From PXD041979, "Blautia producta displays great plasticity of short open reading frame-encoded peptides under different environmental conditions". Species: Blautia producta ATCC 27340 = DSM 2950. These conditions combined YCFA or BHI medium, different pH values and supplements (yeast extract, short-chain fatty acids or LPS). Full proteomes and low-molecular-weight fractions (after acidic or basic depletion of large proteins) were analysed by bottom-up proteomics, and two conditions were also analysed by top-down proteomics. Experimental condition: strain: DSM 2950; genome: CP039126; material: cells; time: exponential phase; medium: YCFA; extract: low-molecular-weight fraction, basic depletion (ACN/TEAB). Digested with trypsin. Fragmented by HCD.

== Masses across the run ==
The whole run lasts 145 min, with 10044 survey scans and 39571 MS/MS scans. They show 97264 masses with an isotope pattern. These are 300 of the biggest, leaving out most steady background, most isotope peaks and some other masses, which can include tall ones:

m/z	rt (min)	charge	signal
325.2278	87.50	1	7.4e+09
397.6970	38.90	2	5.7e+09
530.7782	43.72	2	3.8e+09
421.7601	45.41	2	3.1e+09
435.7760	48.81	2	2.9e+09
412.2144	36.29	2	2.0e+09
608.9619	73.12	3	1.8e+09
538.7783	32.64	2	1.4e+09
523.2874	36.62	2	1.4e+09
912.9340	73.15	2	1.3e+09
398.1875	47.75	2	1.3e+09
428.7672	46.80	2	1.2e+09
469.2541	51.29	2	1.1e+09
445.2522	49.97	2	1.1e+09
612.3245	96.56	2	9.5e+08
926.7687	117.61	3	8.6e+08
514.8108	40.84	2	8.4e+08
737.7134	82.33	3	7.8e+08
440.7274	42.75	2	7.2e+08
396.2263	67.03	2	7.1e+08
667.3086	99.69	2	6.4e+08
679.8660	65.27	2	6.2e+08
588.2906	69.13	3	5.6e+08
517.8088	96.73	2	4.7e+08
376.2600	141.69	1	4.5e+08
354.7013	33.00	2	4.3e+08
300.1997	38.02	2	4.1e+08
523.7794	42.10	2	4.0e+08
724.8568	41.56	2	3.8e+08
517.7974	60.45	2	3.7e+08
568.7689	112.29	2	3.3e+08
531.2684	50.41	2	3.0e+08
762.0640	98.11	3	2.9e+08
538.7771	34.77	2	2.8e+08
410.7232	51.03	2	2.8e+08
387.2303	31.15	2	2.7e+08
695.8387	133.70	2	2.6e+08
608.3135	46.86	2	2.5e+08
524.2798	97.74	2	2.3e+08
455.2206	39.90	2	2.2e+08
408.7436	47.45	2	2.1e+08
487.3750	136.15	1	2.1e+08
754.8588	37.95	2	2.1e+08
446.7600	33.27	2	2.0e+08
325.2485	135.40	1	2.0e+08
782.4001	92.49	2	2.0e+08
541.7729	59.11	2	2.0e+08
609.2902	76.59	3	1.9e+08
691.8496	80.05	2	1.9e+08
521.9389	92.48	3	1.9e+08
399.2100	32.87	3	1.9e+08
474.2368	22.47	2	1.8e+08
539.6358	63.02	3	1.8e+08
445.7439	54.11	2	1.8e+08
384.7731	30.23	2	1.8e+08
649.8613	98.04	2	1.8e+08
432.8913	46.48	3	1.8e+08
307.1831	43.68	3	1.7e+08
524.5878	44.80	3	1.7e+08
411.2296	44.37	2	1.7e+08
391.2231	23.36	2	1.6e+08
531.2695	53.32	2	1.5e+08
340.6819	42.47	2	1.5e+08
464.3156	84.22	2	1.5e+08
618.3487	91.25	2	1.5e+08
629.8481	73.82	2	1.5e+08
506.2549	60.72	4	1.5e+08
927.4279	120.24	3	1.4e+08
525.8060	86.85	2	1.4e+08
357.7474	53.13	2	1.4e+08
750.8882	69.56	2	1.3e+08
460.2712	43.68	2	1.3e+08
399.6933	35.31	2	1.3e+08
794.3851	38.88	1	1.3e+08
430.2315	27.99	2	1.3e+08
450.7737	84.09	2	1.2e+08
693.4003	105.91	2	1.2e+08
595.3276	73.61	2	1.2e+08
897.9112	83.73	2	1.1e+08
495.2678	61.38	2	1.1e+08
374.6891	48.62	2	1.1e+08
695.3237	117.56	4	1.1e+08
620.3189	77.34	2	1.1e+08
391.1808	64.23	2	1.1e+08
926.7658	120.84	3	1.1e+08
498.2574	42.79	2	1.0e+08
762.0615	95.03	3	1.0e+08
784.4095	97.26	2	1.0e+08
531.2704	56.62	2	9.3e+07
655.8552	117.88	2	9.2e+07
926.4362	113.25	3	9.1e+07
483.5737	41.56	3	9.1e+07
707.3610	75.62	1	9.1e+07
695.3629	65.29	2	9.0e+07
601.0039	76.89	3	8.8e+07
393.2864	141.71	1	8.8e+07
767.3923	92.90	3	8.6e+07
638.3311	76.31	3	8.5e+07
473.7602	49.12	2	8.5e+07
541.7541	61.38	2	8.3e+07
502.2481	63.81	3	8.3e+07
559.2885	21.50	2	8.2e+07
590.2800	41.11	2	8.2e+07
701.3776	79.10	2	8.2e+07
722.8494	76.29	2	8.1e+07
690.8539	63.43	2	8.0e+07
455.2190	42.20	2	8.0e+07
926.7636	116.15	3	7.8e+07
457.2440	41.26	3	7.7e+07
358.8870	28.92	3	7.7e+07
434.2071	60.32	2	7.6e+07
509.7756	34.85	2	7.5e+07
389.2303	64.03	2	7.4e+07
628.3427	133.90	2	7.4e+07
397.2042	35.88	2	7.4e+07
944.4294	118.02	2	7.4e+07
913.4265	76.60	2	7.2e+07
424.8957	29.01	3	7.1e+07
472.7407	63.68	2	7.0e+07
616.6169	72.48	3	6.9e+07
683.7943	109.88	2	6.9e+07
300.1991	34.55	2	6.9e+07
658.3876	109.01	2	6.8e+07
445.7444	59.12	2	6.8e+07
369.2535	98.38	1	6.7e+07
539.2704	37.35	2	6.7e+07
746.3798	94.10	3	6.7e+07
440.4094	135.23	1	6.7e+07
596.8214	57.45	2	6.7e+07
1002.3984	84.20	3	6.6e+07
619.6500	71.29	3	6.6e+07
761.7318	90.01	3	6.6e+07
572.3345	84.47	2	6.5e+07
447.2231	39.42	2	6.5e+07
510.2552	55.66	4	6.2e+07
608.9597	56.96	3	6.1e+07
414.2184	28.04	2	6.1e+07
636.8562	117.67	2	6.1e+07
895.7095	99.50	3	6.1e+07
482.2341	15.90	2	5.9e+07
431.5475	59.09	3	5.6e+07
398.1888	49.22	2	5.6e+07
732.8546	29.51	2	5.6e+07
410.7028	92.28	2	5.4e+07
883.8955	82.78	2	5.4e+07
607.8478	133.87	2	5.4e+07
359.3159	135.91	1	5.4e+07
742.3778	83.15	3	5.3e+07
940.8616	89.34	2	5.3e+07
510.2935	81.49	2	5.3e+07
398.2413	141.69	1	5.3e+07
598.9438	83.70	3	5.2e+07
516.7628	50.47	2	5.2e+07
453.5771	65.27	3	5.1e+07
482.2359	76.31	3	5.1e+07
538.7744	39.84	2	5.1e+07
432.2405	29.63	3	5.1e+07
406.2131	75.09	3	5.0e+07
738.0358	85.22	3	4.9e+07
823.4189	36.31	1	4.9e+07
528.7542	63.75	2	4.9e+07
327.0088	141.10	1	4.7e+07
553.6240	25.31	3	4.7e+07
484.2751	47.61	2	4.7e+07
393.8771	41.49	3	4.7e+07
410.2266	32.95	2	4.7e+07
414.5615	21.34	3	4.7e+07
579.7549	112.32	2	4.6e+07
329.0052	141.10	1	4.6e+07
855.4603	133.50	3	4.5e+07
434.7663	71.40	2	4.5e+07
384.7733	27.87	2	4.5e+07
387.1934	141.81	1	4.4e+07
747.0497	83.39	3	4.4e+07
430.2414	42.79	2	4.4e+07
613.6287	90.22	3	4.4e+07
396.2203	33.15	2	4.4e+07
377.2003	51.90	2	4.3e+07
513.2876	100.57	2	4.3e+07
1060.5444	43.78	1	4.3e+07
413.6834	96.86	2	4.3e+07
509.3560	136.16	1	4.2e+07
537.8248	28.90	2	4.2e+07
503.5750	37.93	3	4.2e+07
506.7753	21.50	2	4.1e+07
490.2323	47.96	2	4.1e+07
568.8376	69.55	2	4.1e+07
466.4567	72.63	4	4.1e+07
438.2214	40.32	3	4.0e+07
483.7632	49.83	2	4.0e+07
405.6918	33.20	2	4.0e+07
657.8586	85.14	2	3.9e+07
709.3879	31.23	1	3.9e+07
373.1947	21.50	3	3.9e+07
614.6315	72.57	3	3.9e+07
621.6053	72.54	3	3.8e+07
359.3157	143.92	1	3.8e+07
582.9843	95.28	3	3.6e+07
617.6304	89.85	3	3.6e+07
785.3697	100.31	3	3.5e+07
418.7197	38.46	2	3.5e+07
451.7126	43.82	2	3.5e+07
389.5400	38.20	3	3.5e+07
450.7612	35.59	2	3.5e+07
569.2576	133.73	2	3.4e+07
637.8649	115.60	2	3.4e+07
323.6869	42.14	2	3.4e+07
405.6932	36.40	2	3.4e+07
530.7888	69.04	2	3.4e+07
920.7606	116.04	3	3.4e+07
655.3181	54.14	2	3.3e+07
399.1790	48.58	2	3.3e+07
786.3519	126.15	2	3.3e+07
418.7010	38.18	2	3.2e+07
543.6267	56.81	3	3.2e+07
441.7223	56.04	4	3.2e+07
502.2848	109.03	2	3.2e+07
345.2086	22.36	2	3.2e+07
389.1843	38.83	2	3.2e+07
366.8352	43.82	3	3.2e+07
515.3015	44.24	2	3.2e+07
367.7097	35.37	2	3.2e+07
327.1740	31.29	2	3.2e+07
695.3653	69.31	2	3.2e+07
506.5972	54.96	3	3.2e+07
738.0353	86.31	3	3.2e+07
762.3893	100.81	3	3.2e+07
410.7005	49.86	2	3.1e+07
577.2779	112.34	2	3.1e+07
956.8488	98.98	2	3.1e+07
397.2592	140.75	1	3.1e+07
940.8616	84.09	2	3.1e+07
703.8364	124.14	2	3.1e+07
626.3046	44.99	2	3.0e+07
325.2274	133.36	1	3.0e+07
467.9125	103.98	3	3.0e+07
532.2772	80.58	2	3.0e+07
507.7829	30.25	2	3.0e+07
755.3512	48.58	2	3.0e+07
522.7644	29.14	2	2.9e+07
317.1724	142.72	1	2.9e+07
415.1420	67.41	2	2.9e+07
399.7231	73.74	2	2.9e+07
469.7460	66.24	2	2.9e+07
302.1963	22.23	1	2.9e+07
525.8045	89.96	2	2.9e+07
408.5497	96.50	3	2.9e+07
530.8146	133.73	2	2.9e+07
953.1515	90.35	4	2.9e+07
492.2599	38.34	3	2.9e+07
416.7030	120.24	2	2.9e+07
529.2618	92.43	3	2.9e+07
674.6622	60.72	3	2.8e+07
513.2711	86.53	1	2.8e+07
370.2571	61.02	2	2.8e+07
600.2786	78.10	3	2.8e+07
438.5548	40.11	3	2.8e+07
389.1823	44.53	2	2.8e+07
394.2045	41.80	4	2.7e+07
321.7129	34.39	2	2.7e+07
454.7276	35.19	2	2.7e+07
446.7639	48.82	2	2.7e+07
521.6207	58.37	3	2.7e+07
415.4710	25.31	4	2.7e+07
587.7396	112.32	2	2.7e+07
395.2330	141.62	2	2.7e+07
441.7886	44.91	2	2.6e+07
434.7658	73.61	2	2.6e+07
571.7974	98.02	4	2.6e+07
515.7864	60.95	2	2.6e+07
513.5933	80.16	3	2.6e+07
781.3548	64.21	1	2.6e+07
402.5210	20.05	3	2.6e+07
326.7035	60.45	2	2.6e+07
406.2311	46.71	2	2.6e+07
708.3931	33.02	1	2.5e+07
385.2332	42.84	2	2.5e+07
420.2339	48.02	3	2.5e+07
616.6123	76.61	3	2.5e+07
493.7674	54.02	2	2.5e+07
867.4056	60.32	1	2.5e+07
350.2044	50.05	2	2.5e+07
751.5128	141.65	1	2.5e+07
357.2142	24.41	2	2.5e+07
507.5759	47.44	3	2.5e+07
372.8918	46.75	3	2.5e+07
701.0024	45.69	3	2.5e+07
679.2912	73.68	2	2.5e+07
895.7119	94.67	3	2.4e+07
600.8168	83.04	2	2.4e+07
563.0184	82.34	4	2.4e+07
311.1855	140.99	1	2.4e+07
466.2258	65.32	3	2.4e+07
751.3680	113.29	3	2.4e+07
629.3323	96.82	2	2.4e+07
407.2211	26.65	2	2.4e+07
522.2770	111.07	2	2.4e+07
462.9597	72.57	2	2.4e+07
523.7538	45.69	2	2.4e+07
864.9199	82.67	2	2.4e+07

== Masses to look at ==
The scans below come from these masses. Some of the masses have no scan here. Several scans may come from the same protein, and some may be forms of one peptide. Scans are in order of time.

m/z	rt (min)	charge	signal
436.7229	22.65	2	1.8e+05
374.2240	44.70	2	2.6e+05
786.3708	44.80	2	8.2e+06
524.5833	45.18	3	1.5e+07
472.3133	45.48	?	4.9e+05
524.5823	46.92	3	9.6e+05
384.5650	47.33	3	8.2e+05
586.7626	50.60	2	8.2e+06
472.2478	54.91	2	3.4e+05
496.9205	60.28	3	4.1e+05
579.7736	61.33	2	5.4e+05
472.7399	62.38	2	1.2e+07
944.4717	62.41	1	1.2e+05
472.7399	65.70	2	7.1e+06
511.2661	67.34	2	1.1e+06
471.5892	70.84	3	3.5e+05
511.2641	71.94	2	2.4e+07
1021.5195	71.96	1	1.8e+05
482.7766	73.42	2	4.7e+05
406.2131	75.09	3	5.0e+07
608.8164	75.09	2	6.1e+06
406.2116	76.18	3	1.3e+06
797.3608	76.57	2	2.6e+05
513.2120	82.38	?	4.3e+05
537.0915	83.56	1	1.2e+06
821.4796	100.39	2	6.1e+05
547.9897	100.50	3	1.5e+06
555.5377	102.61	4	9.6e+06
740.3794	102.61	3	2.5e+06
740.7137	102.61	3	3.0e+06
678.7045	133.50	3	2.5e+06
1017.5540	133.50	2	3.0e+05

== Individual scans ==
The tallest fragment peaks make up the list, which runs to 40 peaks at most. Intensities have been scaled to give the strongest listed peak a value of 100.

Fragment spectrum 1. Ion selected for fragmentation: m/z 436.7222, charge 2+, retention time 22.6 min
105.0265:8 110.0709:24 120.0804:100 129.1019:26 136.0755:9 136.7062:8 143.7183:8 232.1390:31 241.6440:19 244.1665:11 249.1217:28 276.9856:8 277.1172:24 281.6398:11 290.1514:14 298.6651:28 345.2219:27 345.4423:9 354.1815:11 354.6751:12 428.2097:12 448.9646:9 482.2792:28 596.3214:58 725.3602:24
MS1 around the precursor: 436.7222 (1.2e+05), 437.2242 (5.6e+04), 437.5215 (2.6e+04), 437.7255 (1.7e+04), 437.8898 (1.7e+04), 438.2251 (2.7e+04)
Shortlist: {"FENHIGR": "99%"}
Source protein: Helix-turn-helix domain-containing protein (GXM18_08100, A0ABX6J5R6)
Ions assigned: 232.1390 y2, 345.2219 y3, 482.2792 y4, 241.6440 y4^2, 596.3214 y5, 298.6651 y5^2, 725.3602 y6, 277.1172 b2, 290.1514 y5-NH3^2, 354.1815 y6-H2O^2, 354.6751 y6-NH3^2, 249.1217 a2, 428.2097 parent-NH3^2, 110.0709 immonium H, 120.0804 immonium F

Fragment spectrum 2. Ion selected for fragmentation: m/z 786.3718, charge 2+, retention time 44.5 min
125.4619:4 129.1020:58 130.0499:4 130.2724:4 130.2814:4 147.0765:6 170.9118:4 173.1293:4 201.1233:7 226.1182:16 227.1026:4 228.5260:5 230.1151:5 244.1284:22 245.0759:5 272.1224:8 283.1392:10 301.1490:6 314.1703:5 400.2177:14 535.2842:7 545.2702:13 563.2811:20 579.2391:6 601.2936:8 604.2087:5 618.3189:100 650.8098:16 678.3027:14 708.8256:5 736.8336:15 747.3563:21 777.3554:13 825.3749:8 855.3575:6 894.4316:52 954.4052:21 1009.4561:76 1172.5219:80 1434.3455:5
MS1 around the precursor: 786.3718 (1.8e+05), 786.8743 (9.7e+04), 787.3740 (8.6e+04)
Shortlist: {"VGDKYDFEPGTTSR": "99%"}
Source protein: Recombinase family protein (GXM18_05160, A0ABX6JG49)
Ions assigned: 618.3189 y6, 747.3563 y7, 894.4316 y8, 1009.4561 y9, 1172.5219 y10, 650.8098 y11^2, 736.8336 y13^2, 272.1224 b3, 400.2177 b4, 563.2811 b5, 678.3027 b6, 825.3749 b7, 601.2936 y6-NH3, 545.2702 b5-H2O, 129.1020 a2, 244.1284 a3, 535.2842 a5, 777.3554 parent-H2O^2, 227.1026 int EP, 301.1490 int GDK

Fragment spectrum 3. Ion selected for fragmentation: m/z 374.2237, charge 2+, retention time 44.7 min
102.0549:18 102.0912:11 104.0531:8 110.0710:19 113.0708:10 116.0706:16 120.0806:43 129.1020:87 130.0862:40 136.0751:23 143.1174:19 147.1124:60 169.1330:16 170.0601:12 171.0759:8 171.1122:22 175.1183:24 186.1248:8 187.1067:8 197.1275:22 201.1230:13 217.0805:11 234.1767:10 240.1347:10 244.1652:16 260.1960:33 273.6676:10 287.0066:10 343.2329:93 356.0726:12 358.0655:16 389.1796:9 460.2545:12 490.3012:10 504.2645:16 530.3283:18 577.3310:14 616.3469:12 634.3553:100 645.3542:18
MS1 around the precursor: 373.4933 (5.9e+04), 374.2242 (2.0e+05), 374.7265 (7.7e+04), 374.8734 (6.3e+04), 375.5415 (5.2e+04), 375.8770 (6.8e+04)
Shortlist: {"LGSFPVK": "99%"}
Source protein: DUF177 domain-containing protein (GXM18_00695, A0ABX6J5P8)
Ions assigned: 147.1124 y1, 343.2329 y3, 490.3012 y4, 577.3310 y5, 634.3553 y6, 171.1122 b2, 129.1020 y1-H2O, 130.0862 y1-NH3, 616.3469 y6-H2O, 240.1347 b3-H2O, 143.1174 a2, 169.1330 int PV-CO, 197.1275 int PV, 389.1796 int GSFP, 120.0806 immonium F

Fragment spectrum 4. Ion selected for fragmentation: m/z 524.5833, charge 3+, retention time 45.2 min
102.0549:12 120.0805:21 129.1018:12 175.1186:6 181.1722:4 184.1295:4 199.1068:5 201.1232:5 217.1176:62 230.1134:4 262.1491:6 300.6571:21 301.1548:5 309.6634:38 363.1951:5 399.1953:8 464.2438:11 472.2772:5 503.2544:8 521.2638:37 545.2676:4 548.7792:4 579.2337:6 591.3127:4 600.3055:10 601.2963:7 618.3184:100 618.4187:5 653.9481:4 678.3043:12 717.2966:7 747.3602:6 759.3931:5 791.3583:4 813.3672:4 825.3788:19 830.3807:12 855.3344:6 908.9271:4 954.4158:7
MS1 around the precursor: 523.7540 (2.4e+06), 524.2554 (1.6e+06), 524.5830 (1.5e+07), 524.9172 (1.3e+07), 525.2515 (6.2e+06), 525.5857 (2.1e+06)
The same neutral mass as scan 2, at another charge. The peaks in common include that scan's b6, b7, y6 and y7.
Shortlist: {"VGDKYDFEPGTTSR": "99%"}
Source protein: Recombinase family protein (GXM18_05160, A0ABX6JG49)
Ions assigned: 175.1186 y1, 262.1491 y2, 363.1951 y3, 464.2438 y4, 521.2638 y5, 618.3184 y6, 309.6634 y6^2, 747.3602 y7, 678.3043 b6, 825.3788 b7, 954.4158 b8, 503.2544 y5-H2O, 600.3055 y6-H2O, 601.2963 y6-NH3, 300.6571 y6-H2O^2, 301.1548 y6-NH3^2, 545.2676 b5-H2O, 129.1018 a2, 102.0549 immonium E, 120.0805 immonium F

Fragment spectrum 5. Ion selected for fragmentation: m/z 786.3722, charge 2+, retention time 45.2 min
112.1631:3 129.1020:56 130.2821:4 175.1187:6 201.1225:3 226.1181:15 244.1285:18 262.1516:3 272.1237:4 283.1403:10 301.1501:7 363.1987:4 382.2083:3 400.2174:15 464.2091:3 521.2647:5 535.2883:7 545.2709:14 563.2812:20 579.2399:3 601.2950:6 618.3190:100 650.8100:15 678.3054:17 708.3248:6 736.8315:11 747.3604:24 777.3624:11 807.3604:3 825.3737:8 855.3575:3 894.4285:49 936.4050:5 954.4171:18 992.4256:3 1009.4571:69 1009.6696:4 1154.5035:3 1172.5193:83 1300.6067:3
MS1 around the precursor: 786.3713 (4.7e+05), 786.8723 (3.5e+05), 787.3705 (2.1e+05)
Same precursor as scan 2. Shared peaks include scan 2's b7, y6, y7, y8, y9, y10, y11^2 and y13^2.
Shortlist: {"VGDKYDFEPGTTSR": "99%"}
Source protein: Recombinase family protein (GXM18_05160, A0ABX6JG49)
Ions assigned: 175.1187 y1, 262.1516 y2, 363.1987 y3, 521.2647 y5, 618.3190 y6, 747.3604 y7, 894.4285 y8, 1009.4571 y9, 1172.5193 y10, 1300.6067 y11, 650.8100 y11^2, 708.3248 y12^2, 736.8315 y13^2, 272.1237 b3, 400.2174 b4, 563.2812 b5, 678.3054 b6, 825.3737 b7, 954.4171 b8, 601.2950 y6-NH3, 992.4256 y9-NH3, 1154.5035 y10-H2O, 382.2083 b4-H2O, 545.2709 b5-H2O, 807.3604 b7-H2O, 936.4050 b8-H2O, 129.1020 a2, 244.1285 a3, 535.2883 a5, 777.3624 parent-H2O^2, 301.1501 int GDK, 464.2091 int GDKY

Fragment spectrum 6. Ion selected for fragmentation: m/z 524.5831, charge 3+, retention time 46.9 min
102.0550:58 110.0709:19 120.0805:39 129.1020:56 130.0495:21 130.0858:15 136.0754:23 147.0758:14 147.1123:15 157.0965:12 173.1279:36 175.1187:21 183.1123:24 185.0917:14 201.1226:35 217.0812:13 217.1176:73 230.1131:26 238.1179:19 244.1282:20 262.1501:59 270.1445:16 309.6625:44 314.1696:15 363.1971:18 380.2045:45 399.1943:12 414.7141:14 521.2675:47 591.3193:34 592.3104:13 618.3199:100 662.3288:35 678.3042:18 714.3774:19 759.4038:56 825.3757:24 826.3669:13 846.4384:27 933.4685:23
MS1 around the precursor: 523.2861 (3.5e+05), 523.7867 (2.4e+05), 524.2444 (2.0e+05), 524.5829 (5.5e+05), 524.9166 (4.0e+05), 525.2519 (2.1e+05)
Same precursor as scan 4, but 2 min later. The peaks in common include scan 4's b6, b7, y1, y2, y3, y5, y6 and y6^2.
Shortlist: {"VGDKYDFEPGTTSR": "99%"}
Source protein: Recombinase family protein (GXM18_05160, A0ABX6JG49)
Ions assigned: 175.1187 y1, 262.1501 y2, 363.1971 y3, 521.2675 y5, 618.3199 y6, 309.6625 y6^2, 157.0965 b2, 678.3042 b6, 825.3757 b7, 129.1020 a2, 244.1282 a3, 102.0550 immonium E, 120.0805 immonium F, 136.0754 immonium Y

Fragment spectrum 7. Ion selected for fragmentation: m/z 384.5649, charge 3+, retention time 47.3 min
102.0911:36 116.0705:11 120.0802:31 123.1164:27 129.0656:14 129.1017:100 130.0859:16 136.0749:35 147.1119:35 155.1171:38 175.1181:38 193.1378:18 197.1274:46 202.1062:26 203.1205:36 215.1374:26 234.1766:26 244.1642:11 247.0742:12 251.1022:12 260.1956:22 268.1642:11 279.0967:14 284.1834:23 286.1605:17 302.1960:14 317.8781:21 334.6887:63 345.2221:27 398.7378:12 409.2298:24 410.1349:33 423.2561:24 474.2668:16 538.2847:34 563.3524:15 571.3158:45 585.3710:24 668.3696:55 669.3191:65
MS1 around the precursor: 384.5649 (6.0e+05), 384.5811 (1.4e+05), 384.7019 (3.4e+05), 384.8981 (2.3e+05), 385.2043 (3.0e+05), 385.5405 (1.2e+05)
Shortlist: {"EILKPPEVAR": "99%"}
Source protein: Helix-turn-helix domain-containing protein (GXM18_08100, A0ABX6J5R6)
Ions assigned: 175.1181 y1, 345.2221 y3, 474.2668 y4, 571.3158 y5, 286.1605 y5^2, 668.3696 y6, 334.6887 y6^2, 398.7378 y7^2, 563.3524 b5-H2O, 215.1374 a2

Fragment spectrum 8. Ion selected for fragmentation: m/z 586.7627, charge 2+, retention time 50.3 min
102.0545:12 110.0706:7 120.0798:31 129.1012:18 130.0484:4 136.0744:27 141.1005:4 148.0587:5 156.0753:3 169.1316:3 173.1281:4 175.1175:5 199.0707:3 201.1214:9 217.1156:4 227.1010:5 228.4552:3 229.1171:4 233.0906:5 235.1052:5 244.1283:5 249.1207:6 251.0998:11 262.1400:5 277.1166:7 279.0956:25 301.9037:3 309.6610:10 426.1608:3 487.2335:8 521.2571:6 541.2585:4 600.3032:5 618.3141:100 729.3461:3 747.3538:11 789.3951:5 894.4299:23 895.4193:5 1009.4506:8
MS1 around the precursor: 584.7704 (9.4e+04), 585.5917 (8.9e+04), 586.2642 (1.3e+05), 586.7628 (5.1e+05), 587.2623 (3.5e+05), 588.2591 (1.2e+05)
Compared with scan 6, this peptide measures about 399.22 Da lighter. The peaks in common include that scan's y1, y5, y6 and y6^2. Moved by the same mass: that scan's b6 to 279.0956 (b2 here), b7 to 426.1608 (b3 here).
Shortlist: {"YDFEPGTTSR": "98%"}
Source protein: Recombinase family protein (GXM18_05160, A0ABX6JG49)
Ions assigned: 175.1175 y1, 521.2571 y5, 618.3141 y6, 309.6610 y6^2, 747.3538 y7, 894.4299 y8, 1009.4506 y9, 279.0956 b2, 426.1608 b3, 600.3032 y6-H2O, 729.3461 y7-H2O, 251.0998 a2, 227.1010 int EP, 249.1207 int FE-CO, 277.1166 int FE, 102.0545 immonium E, 120.0798 immonium F, 136.0744 immonium Y

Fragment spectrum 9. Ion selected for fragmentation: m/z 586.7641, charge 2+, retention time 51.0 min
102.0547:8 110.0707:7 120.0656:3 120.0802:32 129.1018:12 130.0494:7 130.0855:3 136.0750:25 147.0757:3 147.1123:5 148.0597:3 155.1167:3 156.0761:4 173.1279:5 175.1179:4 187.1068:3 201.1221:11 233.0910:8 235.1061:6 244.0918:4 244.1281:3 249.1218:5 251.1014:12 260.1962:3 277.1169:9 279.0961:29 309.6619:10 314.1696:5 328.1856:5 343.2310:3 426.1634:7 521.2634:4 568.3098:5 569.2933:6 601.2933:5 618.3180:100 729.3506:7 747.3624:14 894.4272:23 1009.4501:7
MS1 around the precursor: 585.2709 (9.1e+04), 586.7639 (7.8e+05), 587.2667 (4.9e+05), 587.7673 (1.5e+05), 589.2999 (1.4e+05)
Same precursor as scan 8. The peaks in common include scan 8's b3, y1, y5, y6, y6^2, y7, y8 and y9.
Shortlist: {"YDFEPGTTSR": "99%"}
Source protein: Recombinase family protein (GXM18_05160, A0ABX6JG49)
Ions assigned: 175.1179 y1, 521.2634 y5, 618.3180 y6, 309.6619 y6^2, 747.3624 y7, 894.4272 y8, 1009.4501 y9, 279.0961 b2, 426.1634 b3, 601.2933 y6-NH3, 729.3506 y7-H2O, 251.1014 a2, 249.1218 int FE-CO, 277.1169 int FE, 102.0547 immonium E, 120.0802 immonium F, 136.0750 immonium Y

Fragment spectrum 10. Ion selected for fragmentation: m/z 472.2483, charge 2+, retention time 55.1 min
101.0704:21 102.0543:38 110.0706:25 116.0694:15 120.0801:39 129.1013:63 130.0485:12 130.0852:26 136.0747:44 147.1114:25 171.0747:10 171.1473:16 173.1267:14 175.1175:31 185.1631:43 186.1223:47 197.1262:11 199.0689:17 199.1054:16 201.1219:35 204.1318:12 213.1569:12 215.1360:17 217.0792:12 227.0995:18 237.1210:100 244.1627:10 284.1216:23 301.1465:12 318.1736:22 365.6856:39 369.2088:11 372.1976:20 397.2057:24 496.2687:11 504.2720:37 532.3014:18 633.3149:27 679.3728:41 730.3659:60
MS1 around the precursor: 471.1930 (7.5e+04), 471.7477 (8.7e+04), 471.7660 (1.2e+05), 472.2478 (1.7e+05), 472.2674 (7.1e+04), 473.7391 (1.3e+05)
Shortlist: {"TYFTLNGK": "99%"}
Source protein: Recombinase family protein (GXM18_05160, A0ABX6JG49)
Ions assigned: 147.1114 y1, 204.1318 y2, 318.1736 y3, 532.3014 y5, 679.3728 y6, 129.1013 y1-H2O, 130.0852 y1-NH3, 186.1223 y2-H2O, 301.1465 y3-NH3, 237.1210 a2, 120.0801 immonium F, 136.0747 immonium Y

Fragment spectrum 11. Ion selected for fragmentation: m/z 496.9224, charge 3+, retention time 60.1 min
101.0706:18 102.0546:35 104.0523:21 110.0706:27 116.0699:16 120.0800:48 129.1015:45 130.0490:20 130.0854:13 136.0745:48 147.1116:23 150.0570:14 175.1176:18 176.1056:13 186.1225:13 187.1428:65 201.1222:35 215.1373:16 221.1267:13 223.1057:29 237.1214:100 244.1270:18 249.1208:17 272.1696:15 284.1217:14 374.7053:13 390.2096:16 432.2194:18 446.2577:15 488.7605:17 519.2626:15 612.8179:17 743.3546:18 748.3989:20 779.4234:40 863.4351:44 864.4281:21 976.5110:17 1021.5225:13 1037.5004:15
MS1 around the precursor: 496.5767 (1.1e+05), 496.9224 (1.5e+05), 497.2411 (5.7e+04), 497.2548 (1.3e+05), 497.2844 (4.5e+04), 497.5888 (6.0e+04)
Shortlist: {"TYFTLN[Deamidated]GKQYPR": "99%"}
Source protein: Recombinase family protein (GXM18_05160, A0ABX6JG49)
Ions assigned: 175.1176 y1, 272.1696 y2, 748.3989 y6, 374.7053 y6^2, 863.4351 y7, 432.2194 y7^2, 976.5110 y8, 488.7605 y8^2, 612.8179 y10^2, 237.1214 a2, 101.0706 immonium Q, 120.0800 immonium F, 136.0745 immonium Y

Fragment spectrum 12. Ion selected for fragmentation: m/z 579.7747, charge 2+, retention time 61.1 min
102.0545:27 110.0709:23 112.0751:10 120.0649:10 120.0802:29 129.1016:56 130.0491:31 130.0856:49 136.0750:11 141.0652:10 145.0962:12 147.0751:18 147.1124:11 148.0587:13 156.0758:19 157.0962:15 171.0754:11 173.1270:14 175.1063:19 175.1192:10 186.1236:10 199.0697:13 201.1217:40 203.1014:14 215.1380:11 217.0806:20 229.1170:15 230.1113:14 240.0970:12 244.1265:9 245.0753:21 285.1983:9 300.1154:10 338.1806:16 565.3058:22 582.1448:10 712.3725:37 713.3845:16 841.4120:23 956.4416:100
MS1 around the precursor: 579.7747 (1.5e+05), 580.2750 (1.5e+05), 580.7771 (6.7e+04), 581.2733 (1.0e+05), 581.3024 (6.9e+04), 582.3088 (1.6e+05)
Shortlist: {"TTDEFNIYR": "99%"}
Source protein: Helix-turn-helix domain-containing protein (GXM18_08100, A0ABX6J5R6)
Ions assigned: 175.1192 y1, 338.1806 y2, 565.3058 y4, 712.3725 y5, 841.4120 y6, 956.4416 y7, 203.1014 b2, 300.1154 b3-H2O, 175.1063 a2, 102.0545 immonium E, 120.0802 immonium F, 136.0750 immonium Y

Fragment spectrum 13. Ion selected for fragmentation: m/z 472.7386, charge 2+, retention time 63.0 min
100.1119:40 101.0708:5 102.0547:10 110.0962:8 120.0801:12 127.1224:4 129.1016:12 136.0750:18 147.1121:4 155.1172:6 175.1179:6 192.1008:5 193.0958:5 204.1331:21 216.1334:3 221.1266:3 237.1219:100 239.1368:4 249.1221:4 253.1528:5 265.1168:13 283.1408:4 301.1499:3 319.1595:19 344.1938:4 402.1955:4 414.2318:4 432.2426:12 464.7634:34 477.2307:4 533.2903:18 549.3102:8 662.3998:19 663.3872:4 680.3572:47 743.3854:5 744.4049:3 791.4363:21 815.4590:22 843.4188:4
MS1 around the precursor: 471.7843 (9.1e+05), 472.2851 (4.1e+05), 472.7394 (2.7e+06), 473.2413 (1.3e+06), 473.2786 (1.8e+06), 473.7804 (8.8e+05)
Compared with scan 10, the neutral mass is about 0.98 Da heavier. Recurring here: scan 10's y1 and y2. Moved by the same mass: scan 10's y3 to 319.1595, y5 to 533.2903, y6 to 680.3572.
Shortlist: {"TYFTLN[Deamidated]GK": "99%"}
Source protein: Recombinase family protein (GXM18_05160, A0ABX6JG49)
Ions assigned: 147.1121 y1, 204.1331 y2, 319.1595 y3, 432.2426 y4, 533.2903 y5, 680.3572 y6, 843.4188 y7, 265.1168 b2, 129.1016 y1-H2O, 301.1499 y3-H2O, 414.2318 y4-H2O, 237.1219 a2, 221.1266 int FT-CO, 249.1221 int FT, 477.2307 int FTLN[Deamidated], 120.0801 immonium F, 136.0750 immonium Y

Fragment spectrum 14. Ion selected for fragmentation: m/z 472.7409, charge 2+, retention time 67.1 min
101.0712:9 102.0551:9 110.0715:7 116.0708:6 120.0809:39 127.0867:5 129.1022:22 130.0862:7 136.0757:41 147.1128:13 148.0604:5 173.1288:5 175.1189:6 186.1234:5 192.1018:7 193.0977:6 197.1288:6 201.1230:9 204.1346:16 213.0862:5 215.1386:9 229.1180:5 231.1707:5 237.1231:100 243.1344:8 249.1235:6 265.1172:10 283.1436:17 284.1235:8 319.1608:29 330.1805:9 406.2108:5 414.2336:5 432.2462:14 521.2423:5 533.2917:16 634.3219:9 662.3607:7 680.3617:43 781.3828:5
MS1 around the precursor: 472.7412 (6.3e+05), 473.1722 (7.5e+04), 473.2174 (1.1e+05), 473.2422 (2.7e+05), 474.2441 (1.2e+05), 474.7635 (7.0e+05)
The same precursor as scan 13, but 4 min later. Recurring here: that scan's b2, y1, y2, y3, y4, y5 and y6.
Shortlist: {"TYFTLN[Deamidated]GK": "99%"}
Source protein: Recombinase family protein (GXM18_05160, A0ABX6JG49)
Ions assigned: 147.1128 y1, 204.1346 y2, 319.1608 y3, 432.2462 y4, 533.2917 y5, 680.3617 y6, 265.1172 b2, 129.1022 y1-H2O, 130.0862 y1-NH3, 186.1234 y2-H2O, 414.2336 y4-H2O, 237.1231 a2, 197.1288 int TL-H2O, 201.1230 int LN[Deamidated]-CO, 215.1386 int TL, 229.1180 int LN[Deamidated], 249.1235 int FT, 120.0809 immonium F, 136.0757 immonium Y

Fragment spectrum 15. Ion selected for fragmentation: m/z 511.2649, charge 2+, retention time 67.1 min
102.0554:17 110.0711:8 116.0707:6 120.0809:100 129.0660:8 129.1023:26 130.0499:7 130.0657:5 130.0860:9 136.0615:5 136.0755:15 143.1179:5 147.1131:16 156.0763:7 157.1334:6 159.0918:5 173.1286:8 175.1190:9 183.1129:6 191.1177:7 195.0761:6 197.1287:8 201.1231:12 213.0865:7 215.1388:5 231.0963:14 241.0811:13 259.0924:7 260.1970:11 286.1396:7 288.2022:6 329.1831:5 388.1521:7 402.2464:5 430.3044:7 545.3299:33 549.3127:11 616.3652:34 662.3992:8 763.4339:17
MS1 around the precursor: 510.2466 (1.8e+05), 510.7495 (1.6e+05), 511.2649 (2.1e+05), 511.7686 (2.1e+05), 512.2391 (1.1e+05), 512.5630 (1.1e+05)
Shortlist: {"EEFADGILK": "99%"}
Source protein: Uncharacterized protein (GXM18_25265, A0ABX6JI36)
Ions assigned: 147.1131 y1, 260.1970 y2, 430.3044 y4, 545.3299 y5, 616.3652 y6, 763.4339 y7, 259.0924 b2, 129.1023 y1-H2O, 130.0860 y1-NH3, 241.0811 b2-H2O, 388.1521 b3-H2O, 102.0554 a1, 231.0963 a2, 286.1396 int DGI, 120.0809 immonium F

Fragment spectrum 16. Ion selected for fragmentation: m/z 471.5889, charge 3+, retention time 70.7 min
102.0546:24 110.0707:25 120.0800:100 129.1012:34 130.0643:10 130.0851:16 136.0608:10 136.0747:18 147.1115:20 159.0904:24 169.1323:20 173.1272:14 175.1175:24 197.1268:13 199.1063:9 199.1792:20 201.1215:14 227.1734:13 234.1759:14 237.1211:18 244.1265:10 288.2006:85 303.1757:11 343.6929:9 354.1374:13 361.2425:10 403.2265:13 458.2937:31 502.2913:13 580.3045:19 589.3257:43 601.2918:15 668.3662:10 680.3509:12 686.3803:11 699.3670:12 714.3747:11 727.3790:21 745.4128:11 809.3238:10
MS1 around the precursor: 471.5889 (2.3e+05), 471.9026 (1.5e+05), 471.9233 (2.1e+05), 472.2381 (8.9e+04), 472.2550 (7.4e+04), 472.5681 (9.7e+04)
Shortlist: {"IIHTDFPSVDIR": "99%"}
Source protein: Amino acid adenylation domain-containing protein (GXM18_10590, A0ABX6J740)
Ions assigned: 175.1175 y1, 288.2006 y2, 403.2265 y3, 502.2913 y4, 589.3257 y5, 686.3803 y6, 343.6929 y6^2, 227.1734 b2, 580.3045 b5, 668.3662 y6-H2O, 199.1792 a2, 354.1374 int HTD, 110.0707 immonium H, 120.0800 immonium F

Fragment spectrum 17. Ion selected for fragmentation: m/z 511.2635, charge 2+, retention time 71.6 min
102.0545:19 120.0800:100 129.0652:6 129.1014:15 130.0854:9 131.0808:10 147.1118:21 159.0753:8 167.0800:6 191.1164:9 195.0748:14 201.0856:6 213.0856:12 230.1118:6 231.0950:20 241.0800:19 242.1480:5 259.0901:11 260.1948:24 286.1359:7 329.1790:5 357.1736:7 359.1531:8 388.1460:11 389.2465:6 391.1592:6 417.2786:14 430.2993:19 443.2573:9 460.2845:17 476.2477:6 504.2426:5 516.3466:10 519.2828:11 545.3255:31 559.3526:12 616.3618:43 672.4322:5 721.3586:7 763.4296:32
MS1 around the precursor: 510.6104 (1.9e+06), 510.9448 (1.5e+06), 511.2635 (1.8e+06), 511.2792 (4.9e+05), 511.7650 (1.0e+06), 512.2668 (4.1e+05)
Same precursor as scan 15, but 4 min later. Shared peaks include that scan's b2, y1, y2, y4, y5, y6 and y7.
Shortlist: {"EEFADGILK": "99%"}
Source protein: Uncharacterized protein (GXM18_25265, A0ABX6JI36)
Ions assigned: 147.1118 y1, 260.1948 y2, 430.2993 y4, 545.3255 y5, 616.3618 y6, 763.4296 y7, 259.0901 b2, 129.1014 y1-H2O, 130.0854 y1-NH3, 241.0800 b2-H2O, 388.1460 b3-H2O, 102.0545 a1, 231.0950 a2, 286.1359 int DGI, 357.1736 int ADGI, 391.1592 int FADG, 120.0800 immonium F

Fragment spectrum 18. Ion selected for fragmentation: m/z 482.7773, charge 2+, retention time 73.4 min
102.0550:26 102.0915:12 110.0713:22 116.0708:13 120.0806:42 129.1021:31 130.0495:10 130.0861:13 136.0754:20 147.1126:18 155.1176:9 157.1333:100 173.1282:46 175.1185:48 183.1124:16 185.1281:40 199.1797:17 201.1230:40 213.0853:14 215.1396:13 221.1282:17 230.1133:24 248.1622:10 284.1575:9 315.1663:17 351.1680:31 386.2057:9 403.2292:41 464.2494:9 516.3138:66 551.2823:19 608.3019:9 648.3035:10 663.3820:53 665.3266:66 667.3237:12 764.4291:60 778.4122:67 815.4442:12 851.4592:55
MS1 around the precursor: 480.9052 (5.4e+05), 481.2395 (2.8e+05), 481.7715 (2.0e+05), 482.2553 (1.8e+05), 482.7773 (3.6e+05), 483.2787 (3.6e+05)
Shortlist: {"LSTFILDR": "99%"}
Source protein: ParA family protein (GXM18_27390, A0ABX6JJ76)
Ions assigned: 175.1185 y1, 403.2292 y3, 516.3138 y4, 663.3820 y5, 764.4291 y6, 851.4592 y7, 201.1230 b2, 386.2057 y3-NH3, 183.1124 b2-H2O, 284.1575 b3-H2O, 173.1282 a2, 120.0806 immonium F

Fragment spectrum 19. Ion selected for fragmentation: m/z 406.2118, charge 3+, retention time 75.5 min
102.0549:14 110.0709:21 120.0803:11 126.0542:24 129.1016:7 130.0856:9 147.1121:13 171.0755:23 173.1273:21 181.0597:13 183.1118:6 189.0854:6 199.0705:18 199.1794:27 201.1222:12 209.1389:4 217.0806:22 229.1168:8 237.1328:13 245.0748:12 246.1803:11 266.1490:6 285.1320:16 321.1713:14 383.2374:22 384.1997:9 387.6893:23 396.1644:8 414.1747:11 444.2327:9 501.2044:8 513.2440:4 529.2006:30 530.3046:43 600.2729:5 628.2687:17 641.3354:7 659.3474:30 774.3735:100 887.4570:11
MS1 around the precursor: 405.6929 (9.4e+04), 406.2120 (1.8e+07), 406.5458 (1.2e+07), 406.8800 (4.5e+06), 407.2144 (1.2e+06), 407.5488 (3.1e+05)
Shortlist: {"ESLIDEFHVK": "99%"}
Source protein: Uncharacterized protein (GXM18_25265, A0ABX6JI36)
Ions assigned: 147.1121 y1, 246.1803 y2, 383.2374 y3, 530.3046 y4, 659.3474 y5, 774.3735 y6, 387.6893 y6^2, 887.4570 y7, 444.2327 y7^2, 217.0806 b2, 129.1016 y1-H2O, 130.0856 y1-NH3, 641.3354 y5-H2O, 321.1713 y5-H2O^2, 199.0705 b2-H2O, 102.0549 a1, 189.0854 a2, 173.1273 int SL-CO, 183.1118 int SL-H2O, 201.1222 int SL, 209.1389 int HV-CO, 229.1168 int ID, 237.1328 int HV, 245.0748 int DE, 285.1320 int FH, 384.1997 int FHV, 396.1644 int EFH-H2O, 414.1747 int EFH, 513.2440 int EFHV, 529.2006 int DEFH, 110.0709 immonium H, 120.0803 immonium F

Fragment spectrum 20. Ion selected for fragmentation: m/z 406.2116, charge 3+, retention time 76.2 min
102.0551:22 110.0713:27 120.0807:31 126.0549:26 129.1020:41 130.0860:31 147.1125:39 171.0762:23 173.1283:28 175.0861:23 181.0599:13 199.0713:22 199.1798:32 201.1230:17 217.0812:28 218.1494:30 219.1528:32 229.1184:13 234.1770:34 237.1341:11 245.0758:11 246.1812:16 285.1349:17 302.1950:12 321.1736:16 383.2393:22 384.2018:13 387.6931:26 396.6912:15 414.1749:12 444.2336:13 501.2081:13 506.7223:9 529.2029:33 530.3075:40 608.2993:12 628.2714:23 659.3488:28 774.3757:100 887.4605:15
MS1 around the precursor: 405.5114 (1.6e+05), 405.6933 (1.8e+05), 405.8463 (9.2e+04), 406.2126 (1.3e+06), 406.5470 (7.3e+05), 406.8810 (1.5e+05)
Same precursor as scan 19. The peaks in common include that scan's y2, y3, y4, y5, y6, y6^2, y7 and y7^2.
Shortlist: {"ESLIDEFHVK": "99%"}
Source protein: Uncharacterized protein (GXM18_25265, A0ABX6JI36)
Ions assigned: 147.1125 y1, 246.1812 y2, 383.2393 y3, 530.3075 y4, 659.3488 y5, 774.3757 y6, 387.6931 y6^2, 887.4605 y7, 444.2336 y7^2, 217.0812 b2, 129.1020 y1-H2O, 130.0860 y1-NH3, 321.1736 y5-H2O^2, 199.0713 b2-H2O, 102.0551 a1, 173.1283 int SL-CO, 201.1230 int SL, 229.1184 int ID, 237.1341 int HV, 245.0758 int DE, 285.1349 int FH, 384.2018 int FHV, 414.1749 int EFH, 529.2029 int DEFH, 110.0713 immonium H, 120.0807 immonium F

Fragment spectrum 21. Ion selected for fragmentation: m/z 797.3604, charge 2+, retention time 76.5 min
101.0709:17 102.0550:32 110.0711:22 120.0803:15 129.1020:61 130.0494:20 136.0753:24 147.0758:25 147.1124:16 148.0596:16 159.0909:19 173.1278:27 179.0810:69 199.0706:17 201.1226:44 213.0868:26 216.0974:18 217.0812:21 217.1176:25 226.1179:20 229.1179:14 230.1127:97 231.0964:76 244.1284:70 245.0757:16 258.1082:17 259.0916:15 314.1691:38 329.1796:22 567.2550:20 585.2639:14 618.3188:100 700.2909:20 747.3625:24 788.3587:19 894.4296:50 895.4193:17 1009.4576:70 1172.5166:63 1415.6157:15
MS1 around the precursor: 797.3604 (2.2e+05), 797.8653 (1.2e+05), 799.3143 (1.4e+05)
Shortlist: unknown

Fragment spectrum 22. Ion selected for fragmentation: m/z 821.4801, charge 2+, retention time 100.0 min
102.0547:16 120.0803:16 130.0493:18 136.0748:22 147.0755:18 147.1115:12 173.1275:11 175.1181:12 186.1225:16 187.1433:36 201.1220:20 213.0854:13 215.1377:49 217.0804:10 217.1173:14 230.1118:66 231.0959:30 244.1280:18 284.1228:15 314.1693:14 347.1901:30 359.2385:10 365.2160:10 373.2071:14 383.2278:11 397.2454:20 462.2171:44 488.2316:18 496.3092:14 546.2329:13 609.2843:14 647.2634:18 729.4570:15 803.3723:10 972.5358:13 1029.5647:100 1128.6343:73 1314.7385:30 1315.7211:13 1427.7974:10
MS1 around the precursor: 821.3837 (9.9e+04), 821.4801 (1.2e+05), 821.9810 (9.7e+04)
Shortlist: {"TIISVVGQDTVGIIAR": "99%"}
Source protein: UPF0237 protein GXM18_00655 (GXM18_00655, A0ABX6J219)
Ions assigned: 175.1181 y1, 359.2385 y3, 729.4570 y7, 972.5358 y9, 1029.5647 y10, 1128.6343 y11, 1314.7385 y13, 215.1377 b2, 397.2454 b4-H2O, 496.3092 b5-H2O, 187.1433 a2, 173.1275 int IS-CO, 201.1220 int IS, 217.0804 int DT

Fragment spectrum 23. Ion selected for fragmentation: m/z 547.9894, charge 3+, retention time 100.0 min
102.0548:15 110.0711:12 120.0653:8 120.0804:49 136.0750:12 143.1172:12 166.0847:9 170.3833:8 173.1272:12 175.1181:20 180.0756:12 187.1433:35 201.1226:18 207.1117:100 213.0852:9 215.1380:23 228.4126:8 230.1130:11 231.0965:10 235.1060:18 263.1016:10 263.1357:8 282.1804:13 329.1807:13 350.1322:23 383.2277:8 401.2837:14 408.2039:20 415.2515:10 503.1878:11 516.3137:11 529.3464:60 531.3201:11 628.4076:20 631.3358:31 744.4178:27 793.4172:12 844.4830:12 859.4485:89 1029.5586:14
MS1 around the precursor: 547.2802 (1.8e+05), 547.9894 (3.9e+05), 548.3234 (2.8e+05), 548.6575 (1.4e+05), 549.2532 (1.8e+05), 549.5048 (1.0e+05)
The same neutral mass as scan 22, in a different charge state and at about the same time. Shared peaks include scan 22's b2, y1 and y10.
Shortlist: {"TIISVVGQDTVGIIAR": "90%"}
Source protein: UPF0237 protein GXM18_00655 (GXM18_00655, A0ABX6J219)
Ions assigned: 175.1181 y1, 529.3464 y5, 628.4076 y6, 844.4830 y8, 1029.5586 y10, 215.1380 b2, 415.2515 b4, 187.1433 a2

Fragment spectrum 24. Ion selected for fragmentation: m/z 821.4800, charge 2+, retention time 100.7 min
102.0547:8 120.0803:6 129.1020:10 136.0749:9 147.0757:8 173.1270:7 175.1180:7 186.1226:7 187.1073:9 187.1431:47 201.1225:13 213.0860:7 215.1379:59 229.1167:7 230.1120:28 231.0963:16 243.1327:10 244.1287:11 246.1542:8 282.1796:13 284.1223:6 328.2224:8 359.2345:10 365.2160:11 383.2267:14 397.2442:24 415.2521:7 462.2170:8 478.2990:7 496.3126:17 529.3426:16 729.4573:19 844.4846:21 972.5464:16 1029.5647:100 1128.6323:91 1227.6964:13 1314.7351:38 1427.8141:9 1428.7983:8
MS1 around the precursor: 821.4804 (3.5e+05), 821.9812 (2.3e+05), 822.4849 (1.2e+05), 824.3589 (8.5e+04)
The same precursor as scan 22. The peaks in common include that scan's b2, y1, y3, y7, y9, y10, y11 and y13.
Shortlist: {"TIISVVGQDTVGIIAR": "99%"}
Source protein: UPF0237 protein GXM18_00655 (GXM18_00655, A0ABX6J219)
Ions assigned: 175.1180 y1, 246.1542 y2, 359.2345 y3, 529.3426 y5, 729.4573 y7, 844.4846 y8, 972.5464 y9, 1029.5647 y10, 1128.6323 y11, 1227.6964 y12, 1314.7351 y13, 1427.8141 y14, 215.1379 b2, 328.2224 b3, 415.2521 b4, 397.2442 b4-H2O, 496.3126 b5-H2O, 187.1431 a2, 173.1270 int IS-CO, 187.1073 int SV, 201.1225 int IS

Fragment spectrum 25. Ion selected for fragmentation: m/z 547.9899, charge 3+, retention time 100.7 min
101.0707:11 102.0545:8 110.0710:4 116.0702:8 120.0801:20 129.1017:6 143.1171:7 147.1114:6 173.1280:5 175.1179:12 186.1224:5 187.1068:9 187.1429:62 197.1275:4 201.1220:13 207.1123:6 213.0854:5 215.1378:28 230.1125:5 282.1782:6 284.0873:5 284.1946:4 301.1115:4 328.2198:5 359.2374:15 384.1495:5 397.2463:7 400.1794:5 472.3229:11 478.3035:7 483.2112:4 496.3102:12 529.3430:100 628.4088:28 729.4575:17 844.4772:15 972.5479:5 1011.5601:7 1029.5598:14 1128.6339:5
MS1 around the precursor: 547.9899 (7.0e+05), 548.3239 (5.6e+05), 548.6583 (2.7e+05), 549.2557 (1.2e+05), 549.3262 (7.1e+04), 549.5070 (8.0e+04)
The same precursor as scan 23. Recurring here: scan 23's b2, y1, y5, y6, y8 and y10.
Shortlist: {"TIISVVGQDTVGIIAR": "99%"}
Source protein: UPF0237 protein GXM18_00655 (GXM18_00655, A0ABX6J219)
Ions assigned: 175.1179 y1, 359.2374 y3, 472.3229 y4, 529.3430 y5, 628.4088 y6, 729.4575 y7, 844.4772 y8, 972.5479 y9, 1029.5598 y10, 1128.6339 y11, 215.1378 b2, 328.2198 b3, 1011.5601 y10-H2O, 197.1275 b2-H2O, 397.2463 b4-H2O, 496.3102 b5-H2O, 187.1429 a2, 173.1280 int IS-CO, 187.1068 int SV, 201.1220 int IS, 284.1946 int GII, 301.1115 int GQD, 400.1794 int VGQD, 101.0707 immonium Q

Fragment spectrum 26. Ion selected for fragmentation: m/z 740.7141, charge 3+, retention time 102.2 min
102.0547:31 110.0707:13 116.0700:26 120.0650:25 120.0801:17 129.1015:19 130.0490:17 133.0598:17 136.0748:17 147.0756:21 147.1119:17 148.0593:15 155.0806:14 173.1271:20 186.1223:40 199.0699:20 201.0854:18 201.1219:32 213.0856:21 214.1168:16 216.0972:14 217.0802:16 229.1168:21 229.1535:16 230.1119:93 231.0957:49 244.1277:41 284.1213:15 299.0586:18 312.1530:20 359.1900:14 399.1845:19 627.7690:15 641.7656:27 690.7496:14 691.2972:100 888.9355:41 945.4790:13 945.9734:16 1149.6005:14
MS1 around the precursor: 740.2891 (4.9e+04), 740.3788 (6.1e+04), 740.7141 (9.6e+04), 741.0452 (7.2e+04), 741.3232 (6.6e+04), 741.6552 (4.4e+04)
Shortlist: {"ESLIDEFHVKEEFADGILK with an M+1 precursor": "90%"}
Source protein: Uncharacterized protein (GXM18_25265, A0ABX6JI36)
Ions assigned: 147.1119 y1, 1149.6005 y10, 888.9355 y15^2, 945.4790 y16^2, 217.0802 b2, 129.1015 y1-H2O, 199.0699 b2-H2O, 312.1530 b3-H2O, 102.0547 a1, 110.0707 immonium H, 120.0801 immonium F, 945.9734 y16^2 13C

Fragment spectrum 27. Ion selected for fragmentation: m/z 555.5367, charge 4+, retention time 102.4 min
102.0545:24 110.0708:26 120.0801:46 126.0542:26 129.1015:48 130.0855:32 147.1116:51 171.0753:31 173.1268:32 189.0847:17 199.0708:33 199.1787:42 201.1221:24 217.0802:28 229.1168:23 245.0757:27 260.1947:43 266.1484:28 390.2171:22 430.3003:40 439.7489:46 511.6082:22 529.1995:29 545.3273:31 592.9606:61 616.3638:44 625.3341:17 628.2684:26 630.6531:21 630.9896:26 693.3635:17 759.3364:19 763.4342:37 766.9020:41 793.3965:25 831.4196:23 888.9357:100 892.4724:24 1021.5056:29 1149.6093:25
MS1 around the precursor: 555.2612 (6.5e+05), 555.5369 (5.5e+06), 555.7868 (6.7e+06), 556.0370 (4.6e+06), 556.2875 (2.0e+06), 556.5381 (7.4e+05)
Against scan 19, this peptide measures about 1002.50 Da heavier. Recurring here: that scan's b2 and y1. Shifted by that mass, divided by the ion's charge: scan 19's y6^2 to 888.9357 (y15^2 here).
Shortlist: {"ESLIDEFHVKEEFADGILK": "99%"}
Source protein: Uncharacterized protein (GXM18_25265, A0ABX6JI36)
Ions assigned: 147.1116 y1, 260.1947 y2, 430.3003 y4, 545.3273 y5, 616.3638 y6, 763.4342 y7, 892.4724 y8, 1021.5056 y9, 1149.6093 y10, 693.3635 y12^2, 766.9020 y13^2, 511.6082 y13^3, 831.4196 y14^2, 888.9357 y15^2, 592.9606 y15^3, 630.6531 y16^3, 217.0802 b2, 129.1015 y1-H2O, 130.0855 y1-NH3, 199.0708 b2-H2O, 102.0545 a1, 189.0847 a2, 173.1268 int SL-CO, 201.1221 int SL, 229.1168 int ID, 245.0757 int DE, 529.1995 int DEFH, 110.0708 immonium H, 120.0801 immonium F, 630.9896 y16^3 13C

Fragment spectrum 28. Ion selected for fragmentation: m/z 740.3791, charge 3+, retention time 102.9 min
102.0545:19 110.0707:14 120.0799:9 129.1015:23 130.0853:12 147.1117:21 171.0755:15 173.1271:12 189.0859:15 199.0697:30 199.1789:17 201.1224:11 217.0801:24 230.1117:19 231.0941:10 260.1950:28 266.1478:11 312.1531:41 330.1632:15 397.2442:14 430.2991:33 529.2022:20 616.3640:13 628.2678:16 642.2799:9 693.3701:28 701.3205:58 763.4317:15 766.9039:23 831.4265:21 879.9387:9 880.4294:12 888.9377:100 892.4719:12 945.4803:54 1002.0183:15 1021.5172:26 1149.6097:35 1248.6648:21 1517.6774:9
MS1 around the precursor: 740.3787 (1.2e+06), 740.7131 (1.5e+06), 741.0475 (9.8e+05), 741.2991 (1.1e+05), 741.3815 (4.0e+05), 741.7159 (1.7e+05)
The same neutral mass as scan 27, at another charge and at about the same time. Recurring here: that scan's y7, y8, y9, y10, y12^2, y13^2, y14^2 and y15^2.
Shortlist: {"ESLIDEFHVKEEFADGILK": "99%"}
Source protein: Uncharacterized protein (GXM18_25265, A0ABX6JI36)
Ions assigned: 147.1117 y1, 260.1950 y2, 430.2991 y4, 616.3640 y6, 763.4317 y7, 892.4719 y8, 1021.5172 y9, 1149.6097 y10, 1248.6648 y11, 693.3701 y12^2, 766.9039 y13^2, 831.4265 y14^2, 888.9377 y15^2, 945.4803 y16^2, 1002.0183 y17^2, 217.0801 b2, 330.1632 b3, 129.1015 y1-H2O, 130.0853 y1-NH3, 879.9387 y15-H2O^2, 880.4294 y15-NH3^2, 199.0697 b2-H2O, 312.1531 b3-H2O, 102.0545 a1, 189.0859 a2, 173.1271 int SL-CO, 201.1224 int SL, 529.2022 int DEFH, 110.0707 immonium H, 120.0799 immonium F

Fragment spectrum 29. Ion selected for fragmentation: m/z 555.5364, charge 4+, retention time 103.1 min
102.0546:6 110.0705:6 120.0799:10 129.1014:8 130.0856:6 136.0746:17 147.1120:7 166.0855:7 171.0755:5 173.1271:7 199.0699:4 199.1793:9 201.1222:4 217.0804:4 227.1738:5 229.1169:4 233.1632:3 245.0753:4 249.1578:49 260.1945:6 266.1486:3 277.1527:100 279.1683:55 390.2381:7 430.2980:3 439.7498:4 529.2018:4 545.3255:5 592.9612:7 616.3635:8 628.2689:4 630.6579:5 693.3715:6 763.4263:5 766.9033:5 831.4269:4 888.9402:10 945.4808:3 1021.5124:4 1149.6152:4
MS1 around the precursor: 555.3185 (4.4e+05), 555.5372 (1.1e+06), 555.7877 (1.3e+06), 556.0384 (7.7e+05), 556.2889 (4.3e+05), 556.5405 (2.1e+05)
Same neutral mass as scan 28, at another charge and at about the same time. Recurring here: that scan's y7, y9, y10, y12^2, y13^2, y14^2, y15^2 and y16^2.
Shortlist: {"ESLIDEFHVKEEFADGILK": "99%"}
Source protein: Uncharacterized protein (GXM18_25265, A0ABX6JI36)
Ions assigned: 147.1120 y1, 260.1945 y2, 430.2980 y4, 545.3255 y5, 616.3635 y6, 763.4263 y7, 1021.5124 y9, 1149.6152 y10, 693.3715 y12^2, 766.9033 y13^2, 831.4269 y14^2, 888.9402 y15^2, 592.9612 y15^3, 945.4808 y16^2, 630.6579 y16^3, 217.0804 b2, 129.1014 y1-H2O, 130.0856 y1-NH3, 199.0699 b2-H2O, 102.0546 a1, 529.2018 int DEFH, 110.0705 immonium H, 120.0799 immonium F

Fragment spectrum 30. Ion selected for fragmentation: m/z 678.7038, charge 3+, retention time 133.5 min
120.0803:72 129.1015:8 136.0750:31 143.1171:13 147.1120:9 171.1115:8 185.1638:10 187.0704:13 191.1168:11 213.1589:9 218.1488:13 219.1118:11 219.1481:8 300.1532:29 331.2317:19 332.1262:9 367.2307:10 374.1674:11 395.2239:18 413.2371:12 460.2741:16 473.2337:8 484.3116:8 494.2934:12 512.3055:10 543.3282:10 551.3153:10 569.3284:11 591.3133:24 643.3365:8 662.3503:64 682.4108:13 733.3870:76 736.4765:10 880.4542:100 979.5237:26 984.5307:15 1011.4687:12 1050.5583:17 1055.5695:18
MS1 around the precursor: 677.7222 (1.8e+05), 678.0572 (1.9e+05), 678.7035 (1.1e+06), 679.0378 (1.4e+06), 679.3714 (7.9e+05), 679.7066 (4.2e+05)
Shortlist: {"EGILVGISSGAAVFAAMELAK": "99%"}
Source protein: Cysteine synthase (cysK, A0ABX6J5V5)
Ions assigned: 147.1120 y1, 218.1488 y2, 331.2317 y3, 460.2741 y4, 591.3133 y5, 662.3503 y6, 733.3870 y7, 880.4542 y8, 979.5237 y9, 1050.5583 y10, 187.0704 b2, 300.1532 b3, 413.2371 b4, 512.3055 b5, 569.3284 b6, 682.4108 b7, 984.5307 b11, 1055.5695 b12, 129.1015 y1-H2O, 395.2239 b4-H2O, 494.2934 b5-H2O, 551.3153 b6-H2O, 484.3116 a5, 143.1171 int GI-CO, 171.1115 int GI, 185.1638 int LV-CO, 191.1168 int FA-CO, 213.1589 int LV, 219.1118 int FA, 332.1262 int AME, 120.0803 immonium F

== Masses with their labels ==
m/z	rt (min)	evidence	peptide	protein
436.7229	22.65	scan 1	FENHIGR	Helix-turn-helix domain-containing protein (A0ABX6J5R6)
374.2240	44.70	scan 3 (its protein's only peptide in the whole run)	LGSFPVK	DUF177 domain-containing protein (A0ABX6J5P8) (rests on one peptide)
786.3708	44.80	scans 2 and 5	VGDKYDFEPGTTSR	Recombinase family protein (A0ABX6JG49)
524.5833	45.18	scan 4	VGDKYDFEPGTTSR	Recombinase family protein (A0ABX6JG49)
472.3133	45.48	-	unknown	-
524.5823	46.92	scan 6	VGDKYDFEPGTTSR	Recombinase family protein (A0ABX6JG49)
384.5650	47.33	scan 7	EILKPPEVAR	Helix-turn-helix domain-containing protein (A0ABX6J5R6)
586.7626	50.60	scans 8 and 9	YDFEPGTTSR	Recombinase family protein (A0ABX6JG49)
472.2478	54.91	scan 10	TYFTLNGK	Recombinase family protein (A0ABX6JG49)
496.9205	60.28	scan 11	TYFTLN[Deamidated]GKQYPR	Recombinase family protein (A0ABX6JG49)
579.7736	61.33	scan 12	TTDEFNIYR	Helix-turn-helix domain-containing protein (A0ABX6J5R6)
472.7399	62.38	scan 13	TYFTLN[Deamidated]GK	Recombinase family protein (A0ABX6JG49)
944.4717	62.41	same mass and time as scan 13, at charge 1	TYFTLN[Deamidated]GK	Recombinase family protein (A0ABX6JG49)
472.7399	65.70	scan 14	TYFTLN[Deamidated]GK	Recombinase family protein (A0ABX6JG49)
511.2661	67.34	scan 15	EEFADGILK	Uncharacterized protein (A0ABX6JI36)
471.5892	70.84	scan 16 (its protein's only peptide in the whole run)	IIHTDFPSVDIR	Amino acid adenylation domain-containing protein (A0ABX6J740) (rests on one peptide)
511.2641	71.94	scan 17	EEFADGILK	Uncharacterized protein (A0ABX6JI36)
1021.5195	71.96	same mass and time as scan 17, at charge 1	EEFADGILK	Uncharacterized protein (A0ABX6JI36)
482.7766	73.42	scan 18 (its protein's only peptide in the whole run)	LSTFILDR	ParA family protein (A0ABX6JJ76) (rests on one peptide)
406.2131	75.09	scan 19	ESLIDEFHVK	Uncharacterized protein (A0ABX6JI36)
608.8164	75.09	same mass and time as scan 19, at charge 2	ESLIDEFHVK	Uncharacterized protein (A0ABX6JI36)
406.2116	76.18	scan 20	ESLIDEFHVK	Uncharacterized protein (A0ABX6JI36)
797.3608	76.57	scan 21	unknown	-
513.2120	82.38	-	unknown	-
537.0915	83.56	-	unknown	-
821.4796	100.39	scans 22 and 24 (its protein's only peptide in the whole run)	TIISVVGQDTVGIIAR	UPF0237 protein GXM18_00655 (A0ABX6J219) (rests on one peptide)
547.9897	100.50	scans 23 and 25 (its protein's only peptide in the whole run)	TIISVVGQDTVGIIAR	UPF0237 protein GXM18_00655 (A0ABX6J219) (rests on one peptide)
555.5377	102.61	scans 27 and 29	ESLIDEFHVKEEFADGILK	Uncharacterized protein (A0ABX6JI36)
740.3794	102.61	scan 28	ESLIDEFHVKEEFADGILK	Uncharacterized protein (A0ABX6JI36)
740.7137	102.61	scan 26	ESLIDEFHVKEEFADGILK with an M+1 precursor	Uncharacterized protein (A0ABX6JI36)
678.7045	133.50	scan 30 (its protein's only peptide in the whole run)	EGILVGISSGAAVFAAMELAK	cysK (rests on one peptide)
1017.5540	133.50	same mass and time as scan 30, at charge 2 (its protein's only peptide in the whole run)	EGILVGISSGAAVFAAMELAK	cysK (rests on one peptide)

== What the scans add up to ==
- Scans 1, 7 and 12: 3 peptides of Helix-turn-helix domain-containing protein (GXM18_08100, A0ABX6J5R6). These scans cover residues 4-13, 45-53 and 56-62 of its 70 residues.
- Scans 2, 4, 5, 6, 8, 9, 10, 11, 13 and 14: 4 peptides of Recombinase family protein (GXM18_05160, A0ABX6JG49). These scans cover residues 602-613 and 616-629 of its 667 residues.
- Scans 15, 17, 19, 20, 26, 27, 28 and 29: 3 peptides of Uncharacterized protein (GXM18_25265, A0ABX6JI36). These scans cover residues 42-60 of its 72 residues.